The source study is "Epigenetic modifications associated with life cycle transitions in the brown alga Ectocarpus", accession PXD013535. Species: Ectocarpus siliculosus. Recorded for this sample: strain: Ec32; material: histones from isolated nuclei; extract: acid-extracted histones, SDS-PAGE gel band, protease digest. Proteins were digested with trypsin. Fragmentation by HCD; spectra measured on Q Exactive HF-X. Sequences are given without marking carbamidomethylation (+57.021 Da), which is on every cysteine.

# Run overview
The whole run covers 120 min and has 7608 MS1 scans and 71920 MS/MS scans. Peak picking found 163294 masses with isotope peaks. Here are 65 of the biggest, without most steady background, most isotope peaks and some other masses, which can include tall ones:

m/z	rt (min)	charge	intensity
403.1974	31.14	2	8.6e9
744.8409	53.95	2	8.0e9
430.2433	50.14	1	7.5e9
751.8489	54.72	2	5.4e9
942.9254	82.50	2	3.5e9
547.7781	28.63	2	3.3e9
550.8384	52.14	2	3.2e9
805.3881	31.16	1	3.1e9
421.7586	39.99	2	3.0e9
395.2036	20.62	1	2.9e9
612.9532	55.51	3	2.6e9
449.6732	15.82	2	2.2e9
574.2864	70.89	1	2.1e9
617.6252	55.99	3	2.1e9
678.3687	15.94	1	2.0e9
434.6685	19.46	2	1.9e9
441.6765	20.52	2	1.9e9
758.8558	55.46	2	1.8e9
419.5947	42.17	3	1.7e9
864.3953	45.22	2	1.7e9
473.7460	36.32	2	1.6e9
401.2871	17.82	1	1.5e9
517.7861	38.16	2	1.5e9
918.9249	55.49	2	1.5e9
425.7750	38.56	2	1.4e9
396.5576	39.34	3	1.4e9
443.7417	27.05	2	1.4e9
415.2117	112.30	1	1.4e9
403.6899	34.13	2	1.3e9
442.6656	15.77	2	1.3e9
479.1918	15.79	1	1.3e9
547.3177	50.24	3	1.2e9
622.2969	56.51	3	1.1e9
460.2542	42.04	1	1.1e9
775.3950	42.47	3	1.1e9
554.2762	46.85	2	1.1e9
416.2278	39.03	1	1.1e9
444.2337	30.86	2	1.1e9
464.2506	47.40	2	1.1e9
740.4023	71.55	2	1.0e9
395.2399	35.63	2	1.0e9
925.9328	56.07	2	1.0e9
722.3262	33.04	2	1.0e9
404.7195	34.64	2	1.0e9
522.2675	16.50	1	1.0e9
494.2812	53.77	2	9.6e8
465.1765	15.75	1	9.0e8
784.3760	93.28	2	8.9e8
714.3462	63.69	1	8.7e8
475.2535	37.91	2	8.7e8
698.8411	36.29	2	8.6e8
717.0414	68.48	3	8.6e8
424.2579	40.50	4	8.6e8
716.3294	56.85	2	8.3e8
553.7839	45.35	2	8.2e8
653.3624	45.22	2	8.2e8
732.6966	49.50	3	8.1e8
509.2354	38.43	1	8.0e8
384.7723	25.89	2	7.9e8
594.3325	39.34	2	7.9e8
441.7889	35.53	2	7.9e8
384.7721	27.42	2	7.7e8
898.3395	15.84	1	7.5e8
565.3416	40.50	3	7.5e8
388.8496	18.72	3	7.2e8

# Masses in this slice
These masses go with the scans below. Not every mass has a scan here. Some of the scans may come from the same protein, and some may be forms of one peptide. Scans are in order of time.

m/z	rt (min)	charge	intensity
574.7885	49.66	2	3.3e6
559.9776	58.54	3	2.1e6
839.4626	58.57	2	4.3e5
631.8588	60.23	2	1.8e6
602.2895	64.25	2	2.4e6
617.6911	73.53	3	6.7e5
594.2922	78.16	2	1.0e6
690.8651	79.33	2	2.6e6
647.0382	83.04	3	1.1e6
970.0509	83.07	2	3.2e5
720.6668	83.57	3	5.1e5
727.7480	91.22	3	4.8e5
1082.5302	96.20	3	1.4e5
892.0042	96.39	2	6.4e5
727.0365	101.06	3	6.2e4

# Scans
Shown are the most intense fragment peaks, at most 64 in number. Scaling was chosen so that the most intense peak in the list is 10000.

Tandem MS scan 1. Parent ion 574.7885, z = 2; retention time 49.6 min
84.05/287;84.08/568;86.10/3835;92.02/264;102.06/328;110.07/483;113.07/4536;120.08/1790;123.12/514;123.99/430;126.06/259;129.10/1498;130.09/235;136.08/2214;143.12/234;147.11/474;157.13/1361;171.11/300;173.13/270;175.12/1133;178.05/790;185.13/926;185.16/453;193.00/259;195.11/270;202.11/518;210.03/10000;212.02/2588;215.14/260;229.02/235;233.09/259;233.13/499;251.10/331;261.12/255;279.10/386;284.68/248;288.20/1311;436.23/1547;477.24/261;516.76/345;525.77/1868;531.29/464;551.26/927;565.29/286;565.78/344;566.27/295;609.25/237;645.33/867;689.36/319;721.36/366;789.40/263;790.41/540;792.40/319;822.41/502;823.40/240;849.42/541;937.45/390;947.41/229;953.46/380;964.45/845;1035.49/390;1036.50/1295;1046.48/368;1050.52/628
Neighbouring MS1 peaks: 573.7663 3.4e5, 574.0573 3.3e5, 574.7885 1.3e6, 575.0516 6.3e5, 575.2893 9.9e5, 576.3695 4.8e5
Matched peaks: y1 +R at 175.12, y2 +L at 288.20, y5 +GAD at 531.29, y6 +N at 645.33, y7 +F at 792.40, y8 +G at 849.42, y9 +D at 964.45, y10 +A at 1035.49, b2 +LA at 185.13, y9-NH3 at 947.41, a2 at 157.13, p-H2O^2 at 565.78, p-NH3^2 at 566.27, L/I immonium at 86.10, F immonium at 120.08
Hits:
- LADGFNGADLR, 0.99

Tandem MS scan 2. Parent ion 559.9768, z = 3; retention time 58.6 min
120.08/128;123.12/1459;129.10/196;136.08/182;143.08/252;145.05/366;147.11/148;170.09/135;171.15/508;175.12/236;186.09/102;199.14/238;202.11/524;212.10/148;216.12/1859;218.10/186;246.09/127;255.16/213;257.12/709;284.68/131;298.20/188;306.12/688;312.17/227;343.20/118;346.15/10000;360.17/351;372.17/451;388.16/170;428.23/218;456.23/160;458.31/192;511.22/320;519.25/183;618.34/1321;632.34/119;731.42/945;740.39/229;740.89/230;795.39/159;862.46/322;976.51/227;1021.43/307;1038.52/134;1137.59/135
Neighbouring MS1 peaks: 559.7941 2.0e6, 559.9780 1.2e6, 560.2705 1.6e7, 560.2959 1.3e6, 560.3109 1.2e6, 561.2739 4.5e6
Matched peaks: y1 +R at 175.12, y5 at 519.25, y6 +I at 632.34, y7 +Y at 795.39, y9 +DK at 1038.52, y10 +V at 1137.59, y14^2 at 740.39, b2 +VV at 199.14, a2 at 171.15, Y immonium at 136.08, y14^2 iso1 at 740.89
Hits:
- VVASAIVDKYIGESAR, 0.90
Looks chimeric with: AANMICAVLR/2 at m/z 559.79, with b2 at 143.08, b3 at 257.12, b4 at 388.16, y4 at 458.31, y5 at 618.34, y6 at 731.42, y7 at 862.46, y8 at 976.51

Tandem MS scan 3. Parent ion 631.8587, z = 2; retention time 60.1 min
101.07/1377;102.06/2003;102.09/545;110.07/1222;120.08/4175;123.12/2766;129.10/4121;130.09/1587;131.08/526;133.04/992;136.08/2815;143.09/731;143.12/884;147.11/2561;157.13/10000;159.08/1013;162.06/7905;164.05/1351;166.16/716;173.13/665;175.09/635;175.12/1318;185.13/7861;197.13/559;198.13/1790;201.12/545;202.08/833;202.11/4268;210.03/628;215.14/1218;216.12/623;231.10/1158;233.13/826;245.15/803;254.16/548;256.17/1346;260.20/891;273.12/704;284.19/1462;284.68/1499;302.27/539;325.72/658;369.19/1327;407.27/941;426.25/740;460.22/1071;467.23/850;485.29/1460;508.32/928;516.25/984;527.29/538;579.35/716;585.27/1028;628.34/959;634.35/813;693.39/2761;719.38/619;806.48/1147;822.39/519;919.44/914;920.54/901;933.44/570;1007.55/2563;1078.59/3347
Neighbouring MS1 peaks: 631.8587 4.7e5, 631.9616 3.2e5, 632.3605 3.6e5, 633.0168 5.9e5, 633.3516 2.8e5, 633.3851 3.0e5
Matched peaks: y1 +K at 147.11, y2 +L at 260.20, y3 +F at 407.27, y4 +T at 508.32, y5 +A at 579.35, y6 +N at 693.39, y7 +I at 806.48, y9 +SN at 1007.55, y10 +A at 1078.59, b2 +AL at 185.13, b3 +A at 256.17, y1-H2O at 129.10, y1-NH3 at 130.09, a2 at 157.13, internal ASN at 273.12, F immonium at 120.08
Hits:
- ALASNINATFLK, 0.99

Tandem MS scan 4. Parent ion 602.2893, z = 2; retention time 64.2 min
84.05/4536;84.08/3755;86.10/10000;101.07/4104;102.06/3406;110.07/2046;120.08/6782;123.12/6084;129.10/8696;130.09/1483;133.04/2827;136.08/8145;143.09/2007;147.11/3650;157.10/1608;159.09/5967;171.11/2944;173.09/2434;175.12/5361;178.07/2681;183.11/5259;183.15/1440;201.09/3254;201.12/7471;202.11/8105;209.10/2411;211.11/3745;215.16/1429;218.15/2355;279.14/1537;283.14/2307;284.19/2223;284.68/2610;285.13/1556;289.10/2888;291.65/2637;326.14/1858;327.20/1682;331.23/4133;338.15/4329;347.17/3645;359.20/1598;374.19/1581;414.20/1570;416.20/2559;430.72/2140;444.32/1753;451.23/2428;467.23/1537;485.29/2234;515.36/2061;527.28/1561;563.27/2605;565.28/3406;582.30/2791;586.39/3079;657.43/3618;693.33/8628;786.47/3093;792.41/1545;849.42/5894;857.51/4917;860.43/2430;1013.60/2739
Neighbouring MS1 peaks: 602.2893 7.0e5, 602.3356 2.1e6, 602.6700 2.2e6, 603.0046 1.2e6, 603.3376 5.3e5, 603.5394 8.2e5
Matched peaks: y2 +M(ox)L at 279.14, y3 +H at 416.20, y4 +F at 563.27, y7 +PTV at 860.43, y7^2 at 430.72, b2-H2O at 211.11, b3-H2O at 326.14, a1 at 102.06, a2 at 201.12, internal PTVFH at 582.30, E-H2O immonium at 84.05, L/I immonium at 86.10, H immonium at 110.07, F immonium at 120.08
Hits:
- EVDPTVFHM(ox)L, 0.70
- something unlisted, 0.30

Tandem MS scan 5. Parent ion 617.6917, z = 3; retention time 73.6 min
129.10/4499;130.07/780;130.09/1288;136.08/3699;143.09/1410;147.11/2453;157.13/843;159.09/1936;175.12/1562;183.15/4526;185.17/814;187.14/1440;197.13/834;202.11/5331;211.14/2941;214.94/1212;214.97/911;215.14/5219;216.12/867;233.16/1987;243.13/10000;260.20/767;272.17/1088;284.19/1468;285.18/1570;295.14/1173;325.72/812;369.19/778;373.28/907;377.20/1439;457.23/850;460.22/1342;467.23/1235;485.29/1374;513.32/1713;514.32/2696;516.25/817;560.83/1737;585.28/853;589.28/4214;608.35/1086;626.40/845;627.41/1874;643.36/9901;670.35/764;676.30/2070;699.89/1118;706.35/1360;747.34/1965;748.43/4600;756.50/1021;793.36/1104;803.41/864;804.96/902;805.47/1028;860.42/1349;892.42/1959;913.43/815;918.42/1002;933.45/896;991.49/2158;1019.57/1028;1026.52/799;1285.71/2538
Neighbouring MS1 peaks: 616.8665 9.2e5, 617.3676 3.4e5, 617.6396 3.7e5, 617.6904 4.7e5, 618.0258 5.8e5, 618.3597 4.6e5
Matched peaks: y1 +K at 147.11, y2 +I at 260.20, y3 +I at 373.28, y3^2 at 187.14, y11 at 1285.71, y11^2 at 643.36, y12^2 +L at 699.89, y13^2 +P at 748.43, y14^2 +I at 804.96, b2 +IE at 243.13, y1-H2O at 129.10, y1-NH3 at 130.09, a2 at 215.14, y14^2 iso1 at 805.47
Hits:
- IEIPLPNETSRLDIIK, 0.90

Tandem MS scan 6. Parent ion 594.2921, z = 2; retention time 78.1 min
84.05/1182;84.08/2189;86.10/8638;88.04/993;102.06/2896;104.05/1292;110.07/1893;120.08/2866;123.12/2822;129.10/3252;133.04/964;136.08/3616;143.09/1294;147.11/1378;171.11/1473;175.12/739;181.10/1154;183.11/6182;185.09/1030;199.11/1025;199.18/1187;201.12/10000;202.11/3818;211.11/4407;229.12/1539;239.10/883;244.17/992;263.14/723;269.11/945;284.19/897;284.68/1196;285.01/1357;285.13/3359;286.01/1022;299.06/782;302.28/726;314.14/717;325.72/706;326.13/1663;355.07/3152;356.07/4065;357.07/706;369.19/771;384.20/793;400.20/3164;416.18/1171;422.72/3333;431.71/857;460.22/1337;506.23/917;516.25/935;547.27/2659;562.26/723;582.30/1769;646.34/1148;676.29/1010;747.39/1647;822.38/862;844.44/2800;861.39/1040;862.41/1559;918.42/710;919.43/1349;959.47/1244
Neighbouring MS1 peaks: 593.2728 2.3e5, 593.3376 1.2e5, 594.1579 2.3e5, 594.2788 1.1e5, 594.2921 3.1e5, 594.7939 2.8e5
Matched peaks: y2 +ML at 263.14, y3 +H at 400.20, y4 +F at 547.27, y5 +V at 646.34, y6 +T at 747.39, y7 +P at 844.44, y7^2 at 422.72, y8 +D at 959.47, b2 +EV at 229.12, b2-H2O at 211.11, b3-H2O at 326.13, a1 at 102.06, a2 at 201.12, internal PT-CO at 171.11, internal PT-H2O at 181.10, internal PT at 199.11, internal HM at 269.11, internal FH at 285.13, internal DPT at 314.14, internal VFH at 384.20, internal FHM at 416.18, internal PTVFH at 582.30, E-H2O immonium at 84.05, L/I immonium at 86.10, D immonium at 88.04, M immonium at 104.05, H immonium at 110.07, F immonium at 120.08
Hits:
- EVDPTVFHML, 0.99

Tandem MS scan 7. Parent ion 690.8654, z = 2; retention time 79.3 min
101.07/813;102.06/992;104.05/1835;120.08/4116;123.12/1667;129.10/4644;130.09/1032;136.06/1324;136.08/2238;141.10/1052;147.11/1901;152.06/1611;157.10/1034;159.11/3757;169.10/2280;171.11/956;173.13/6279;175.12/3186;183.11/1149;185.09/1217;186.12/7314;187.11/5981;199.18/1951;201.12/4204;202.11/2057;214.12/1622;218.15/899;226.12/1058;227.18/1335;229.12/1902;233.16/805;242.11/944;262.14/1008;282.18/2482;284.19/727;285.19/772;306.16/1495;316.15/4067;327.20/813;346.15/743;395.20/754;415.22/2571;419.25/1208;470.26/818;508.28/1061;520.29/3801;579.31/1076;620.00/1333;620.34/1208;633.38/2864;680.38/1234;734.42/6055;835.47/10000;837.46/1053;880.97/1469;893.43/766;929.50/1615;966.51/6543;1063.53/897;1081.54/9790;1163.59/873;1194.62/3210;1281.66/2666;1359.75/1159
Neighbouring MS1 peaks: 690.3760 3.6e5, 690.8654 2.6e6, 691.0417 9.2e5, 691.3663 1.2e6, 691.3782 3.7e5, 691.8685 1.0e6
Matched peaks: y1 +R at 175.12, y2 +M at 306.16, y3 +I at 419.25, y4 +T at 520.29, y5 +L at 633.38, y6 +T at 734.42, y7 +T at 835.47, y8 +M at 966.51, y9 +D at 1081.54, y10 +L at 1194.62, y11 +S at 1281.66, b2 +VS at 187.11, b4 +LD at 415.22, y9-H2O at 1063.53, b2-H2O at 169.10, b3-H2O at 282.18, a2 at 159.11, internal SL-CO at 173.13, internal SL-H2O at 183.11, internal SL at 201.12, internal LD at 229.12, internal SLD at 316.15, M immonium at 104.05
Hits:
- VSLDMTTLTIMR, 0.99

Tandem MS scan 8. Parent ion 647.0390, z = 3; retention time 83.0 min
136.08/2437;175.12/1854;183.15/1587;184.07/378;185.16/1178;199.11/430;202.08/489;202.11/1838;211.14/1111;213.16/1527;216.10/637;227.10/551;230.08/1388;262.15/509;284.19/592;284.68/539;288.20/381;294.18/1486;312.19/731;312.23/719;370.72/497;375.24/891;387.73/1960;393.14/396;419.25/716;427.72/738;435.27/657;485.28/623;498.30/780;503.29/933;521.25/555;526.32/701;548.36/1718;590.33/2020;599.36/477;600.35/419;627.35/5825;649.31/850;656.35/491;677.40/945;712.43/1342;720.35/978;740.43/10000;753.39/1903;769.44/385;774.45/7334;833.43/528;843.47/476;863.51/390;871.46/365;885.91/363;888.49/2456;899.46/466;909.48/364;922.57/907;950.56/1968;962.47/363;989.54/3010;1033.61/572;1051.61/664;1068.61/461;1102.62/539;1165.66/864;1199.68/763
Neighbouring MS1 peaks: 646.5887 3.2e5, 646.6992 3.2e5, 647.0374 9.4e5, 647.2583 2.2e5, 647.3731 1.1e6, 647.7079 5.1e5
Matched peaks: y1 +R at 175.12, y2 +I at 288.20, y3 +F at 435.27, y4 +L at 548.36, y5 +E at 677.40, y6 +P at 774.45, y6^2 at 387.73, y7 +N at 888.49, y8 +T at 989.54, y9 +L at 1102.62, y10 +P at 1199.68, y10^2 at 600.35, b4 at 498.30, b5 +E at 627.35, b6 +L at 740.43, b6^2 at 370.72, b7^2 +P at 419.25, b9 +LT at 1051.61, b10 +N at 1165.66, y7-NH3 at 871.46, y13-NH3^2 at 769.44, b9-H2O at 1033.61, a5 at 599.36, a6 at 712.43, internal LP-CO at 183.15, internal VI-CO at 185.16, internal PE-CO at 199.11, internal LP at 211.14, internal VI at 213.16, internal TN at 216.10, internal PE at 227.10, internal PLT-H2O at 294.18, internal PLT at 312.19
Hits:
- REVIELPLTNPELFIR, 0.99

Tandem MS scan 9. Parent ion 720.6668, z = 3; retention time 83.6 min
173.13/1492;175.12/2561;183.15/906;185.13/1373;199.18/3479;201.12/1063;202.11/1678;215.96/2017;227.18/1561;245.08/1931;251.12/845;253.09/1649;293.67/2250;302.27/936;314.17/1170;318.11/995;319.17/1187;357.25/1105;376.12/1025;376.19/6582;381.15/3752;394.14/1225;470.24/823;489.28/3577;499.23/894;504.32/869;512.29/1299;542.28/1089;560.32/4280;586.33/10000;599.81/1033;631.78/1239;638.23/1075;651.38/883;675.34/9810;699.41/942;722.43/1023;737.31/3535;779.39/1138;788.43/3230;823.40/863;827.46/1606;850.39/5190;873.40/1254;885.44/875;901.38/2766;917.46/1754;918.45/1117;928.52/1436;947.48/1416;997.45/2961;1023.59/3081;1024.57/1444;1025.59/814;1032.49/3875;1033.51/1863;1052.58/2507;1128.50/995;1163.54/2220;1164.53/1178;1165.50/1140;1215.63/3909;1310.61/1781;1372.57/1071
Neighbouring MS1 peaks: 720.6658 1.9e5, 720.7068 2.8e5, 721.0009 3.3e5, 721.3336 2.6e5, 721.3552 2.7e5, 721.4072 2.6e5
Matched peaks: y1 +R at 175.12, y3 +GS at 319.17, y4 +G at 376.19, y5 +I at 489.28, y6 +A at 560.32, y7 +D at 675.34, y8 +I at 788.43, y9 +E at 917.46, y10 +D at 1032.49, y11 +M at 1163.54, y12 +F at 1310.61, b2 +DH at 253.09, b3 +Q at 381.15, b6 +PCV at 737.31, b7 +I at 850.39, b8 +F at 997.45, b8^2 at 499.23, b9 +M at 1128.50, b11 +DE at 1372.57, internal AI at 185.13, internal DE at 245.08, internal MDE at 376.12, internal FMD at 394.14, internal PCVI at 470.24
Hits:
- DHQPCVIFMDEIDAIGGSR, 0.99

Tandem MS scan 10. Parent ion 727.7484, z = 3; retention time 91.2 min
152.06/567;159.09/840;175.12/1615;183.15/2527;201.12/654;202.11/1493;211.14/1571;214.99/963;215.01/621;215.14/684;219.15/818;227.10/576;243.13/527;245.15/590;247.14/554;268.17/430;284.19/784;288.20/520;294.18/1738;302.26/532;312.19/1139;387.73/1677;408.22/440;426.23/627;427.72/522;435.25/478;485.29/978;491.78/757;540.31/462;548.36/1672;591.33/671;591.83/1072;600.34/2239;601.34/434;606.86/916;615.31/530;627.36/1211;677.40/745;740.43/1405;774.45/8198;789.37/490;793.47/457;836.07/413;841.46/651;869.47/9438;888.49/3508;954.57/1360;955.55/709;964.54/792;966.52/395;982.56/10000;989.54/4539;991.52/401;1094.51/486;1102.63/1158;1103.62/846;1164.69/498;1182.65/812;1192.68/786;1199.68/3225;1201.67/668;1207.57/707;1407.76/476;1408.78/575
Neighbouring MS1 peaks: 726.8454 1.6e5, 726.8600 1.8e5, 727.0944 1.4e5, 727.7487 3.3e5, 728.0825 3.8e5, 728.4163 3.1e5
Relative to scan 8, the neutral mass is about 242.13 Da heavier. The peaks in common include scan 8's y5, y6, y6^2, y7, y8, y9, y10 and y10^2. Moved by the same mass, divided by the ion's charge: that scan's b4 to 740.43 (b6 here), b5 to 869.47 (b7 here), b6 to 982.56 (b8 here), b6^2 to 491.78 (b8^2 here), b7^2 to 540.31 (b9^2 here).
Matched peaks: y1 +R at 175.12, y2 +I at 288.20, y4 +LF at 548.36, y5 +E at 677.40, y6 +P at 774.45, y6^2 at 387.73, y7 +N at 888.49, y8 +T at 989.54, y9 +L at 1102.63, y10 +P at 1199.68, y10^2 at 600.34, b2 +EL at 243.13, b6 at 740.43, b7 +E at 869.47, b7^2 at 435.25, b8 +L at 982.56, b8^2 at 491.78, b9^2 +P at 540.31, y10-NH3 at 1182.65, y10-H2O^2 at 591.33, y10-NH3^2 at 591.83, b7-H2O^2 at 426.23, b8-H2O at 964.54, a2 at 215.14, a8 at 954.57, internal LP-CO at 183.15, internal LP at 211.14, internal PE at 227.10, internal PLT-H2O at 294.18, internal PLT at 312.19
Hits:
- ELREVIELPLTNPELFIR, 0.99

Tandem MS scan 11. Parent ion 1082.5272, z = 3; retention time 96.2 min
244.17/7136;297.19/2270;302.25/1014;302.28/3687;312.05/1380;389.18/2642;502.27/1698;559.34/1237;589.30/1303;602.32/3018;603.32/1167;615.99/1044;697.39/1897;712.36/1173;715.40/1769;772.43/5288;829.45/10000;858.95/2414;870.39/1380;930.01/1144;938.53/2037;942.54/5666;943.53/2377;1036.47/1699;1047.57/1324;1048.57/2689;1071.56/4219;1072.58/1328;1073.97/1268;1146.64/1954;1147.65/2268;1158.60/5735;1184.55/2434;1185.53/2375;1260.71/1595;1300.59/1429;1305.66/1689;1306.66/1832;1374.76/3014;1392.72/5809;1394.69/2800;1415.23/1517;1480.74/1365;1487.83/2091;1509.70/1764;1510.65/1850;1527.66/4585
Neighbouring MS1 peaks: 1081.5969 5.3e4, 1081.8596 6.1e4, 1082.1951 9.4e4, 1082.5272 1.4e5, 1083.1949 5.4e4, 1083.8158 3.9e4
Matched peaks: y5 at 602.32, y6 +L at 715.40, y7 +G at 772.43, y8 +G at 829.45, y9 +I at 942.54, y10 +E at 1071.56, y11 +S at 1158.60, y12 +F at 1305.66, y13 +S at 1392.72, y17^2 at 858.95, b13 at 1527.66, y6-H2O at 697.39, b13-H2O at 1509.70, b13-NH3 at 1510.65, y12 iso1 at 1306.66
Hits:
- EVDPTVFHMLNEDPGGISFSEIGGLGEQIR at M+2, 0.90

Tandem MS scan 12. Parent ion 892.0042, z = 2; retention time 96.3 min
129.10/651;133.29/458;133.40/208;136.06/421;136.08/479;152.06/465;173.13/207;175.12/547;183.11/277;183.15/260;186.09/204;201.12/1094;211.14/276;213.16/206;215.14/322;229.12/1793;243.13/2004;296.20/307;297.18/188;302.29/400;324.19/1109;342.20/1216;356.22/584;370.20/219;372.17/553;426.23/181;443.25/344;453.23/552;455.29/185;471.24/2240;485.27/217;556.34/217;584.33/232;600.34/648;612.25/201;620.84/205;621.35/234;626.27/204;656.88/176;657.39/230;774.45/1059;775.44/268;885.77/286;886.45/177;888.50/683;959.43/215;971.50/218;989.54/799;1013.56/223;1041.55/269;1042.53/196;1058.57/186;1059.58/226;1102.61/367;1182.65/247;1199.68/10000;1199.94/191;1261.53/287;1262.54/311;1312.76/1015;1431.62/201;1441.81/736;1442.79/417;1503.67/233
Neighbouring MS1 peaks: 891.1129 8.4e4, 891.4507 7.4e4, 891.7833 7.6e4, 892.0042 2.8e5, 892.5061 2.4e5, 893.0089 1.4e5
Against scan 8, this peptide measures about 156.10 Da lighter. Shared peaks include scan 8's y1, y6, y7, y8, y10 and y10^2. Moved by the same mass: scan 8's b4 to 342.20 (b3 here), b5 to 471.24 (b4 here), b6 to 584.33 (b5 here).
Matched peaks: y1 +R at 175.12, y6 at 774.45, y7 +N at 888.50, y8 +T at 989.54, y10 +PL at 1199.68, y10^2 at 600.34, y11 +L at 1312.76, y11^2 at 656.88, y12 +E at 1441.81, b2 +EV at 229.12, b3 +I at 342.20, b4 +E at 471.24, b5 +L at 584.33, y10-NH3 at 1182.65, b3-H2O at 324.19, b4-H2O at 453.23, a2 at 201.12, a4 at 443.25, a5 at 556.34, internal LP-CO at 183.15, internal LP at 211.14, internal VI at 213.16, internal LT at 215.14, internal IE at 243.13, internal IEL at 356.22, internal PLTN at 426.23, internal VIEL at 455.29
Hits:
- EVIELPLTNPELFIR, 0.99

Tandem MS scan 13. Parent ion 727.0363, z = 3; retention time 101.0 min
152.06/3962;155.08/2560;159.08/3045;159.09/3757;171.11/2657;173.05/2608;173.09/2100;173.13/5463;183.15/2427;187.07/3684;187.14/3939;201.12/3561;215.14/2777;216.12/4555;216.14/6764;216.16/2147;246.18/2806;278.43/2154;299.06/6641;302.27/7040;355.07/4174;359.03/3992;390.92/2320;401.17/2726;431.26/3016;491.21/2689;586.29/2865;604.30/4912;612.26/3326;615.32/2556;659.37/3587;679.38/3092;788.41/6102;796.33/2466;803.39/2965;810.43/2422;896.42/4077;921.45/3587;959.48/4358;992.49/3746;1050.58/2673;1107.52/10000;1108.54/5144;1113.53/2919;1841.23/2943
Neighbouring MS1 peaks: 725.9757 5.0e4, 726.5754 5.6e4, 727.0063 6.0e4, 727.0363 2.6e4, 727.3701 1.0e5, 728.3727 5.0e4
Matched peaks: y2 +VK at 246.18, y4 +GQ at 431.26, y4^2 at 216.14, y6 +DL at 659.37, y7 +E at 788.41, y9 +GF at 992.49, y10 +D at 1107.52, b2 +TL at 215.14, b4 +M(ox)E at 491.21, b5 +L at 604.30, b8 +LNQ at 959.48, b5-H2O at 586.29, a2 at 187.14
Hits:
- TLM(ox)ELLNQLDGFEDLGQVK, 0.99

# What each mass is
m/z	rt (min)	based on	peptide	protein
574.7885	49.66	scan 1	LADGFNGADLR	AAA+ ATPase domain-containing protein (D7G9F8)
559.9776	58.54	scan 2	VVASAIVDKYIGESAR	AAA+ ATPase domain-containing protein (D7G9F8)
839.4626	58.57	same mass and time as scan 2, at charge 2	VVASAIVDKYIGESAR	AAA+ ATPase domain-containing protein (D7G9F8)
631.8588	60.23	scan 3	ALASNINATFLK	AAA+ ATPase domain-containing protein (D7G9F8)
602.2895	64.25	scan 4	EVDPTVFHM(ox)L (uncertain)	AAA+ ATPase domain-containing protein (D7G9F8), if the peptide is right
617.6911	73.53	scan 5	IEIPLPNETSRLDIIK	AAA+ ATPase domain-containing protein (D7G9F8)
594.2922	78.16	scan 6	EVDPTVFHML	AAA+ ATPase domain-containing protein (D7G9F8)
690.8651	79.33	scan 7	VSLDMTTLTIMR	AAA+ ATPase domain-containing protein (D7G9F8)
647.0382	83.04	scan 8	REVIELPLTNPELFIR	AAA+ ATPase domain-containing protein (D7G9F8)
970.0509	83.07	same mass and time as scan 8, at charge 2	REVIELPLTNPELFIR	AAA+ ATPase domain-containing protein (D7G9F8)
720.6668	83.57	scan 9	DHQPCVIFMDEIDAIGGSR	AAA+ ATPase domain-containing protein (D7G9F8)
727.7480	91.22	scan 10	ELREVIELPLTNPELFIR	AAA+ ATPase domain-containing protein (D7G9F8)
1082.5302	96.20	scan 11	EVDPTVFHMLNEDPGGISFSEIGGLGEQIR at M+2	AAA+ ATPase domain-containing protein (D7G9F8)
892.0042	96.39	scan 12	EVIELPLTNPELFIR	AAA+ ATPase domain-containing protein (D7G9F8)
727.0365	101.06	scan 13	TLM(ox)ELLNQLDGFEDLGQVK	AAA+ ATPase domain-containing protein (D7G9F8)

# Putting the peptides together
- Scans 1, 2, 3, 5, 6, 7, 8, 9, 10, 11, 12 and 13: 12 peptides of AAA+ ATPase domain-containing protein (Esi_0098_0041, D7G9F8). These scans cover residues 103-114, 119-166, 191-218, 229-247, 261-279, 304-319 and 339-349 of its 394 residues. Scan 4 may belong here too.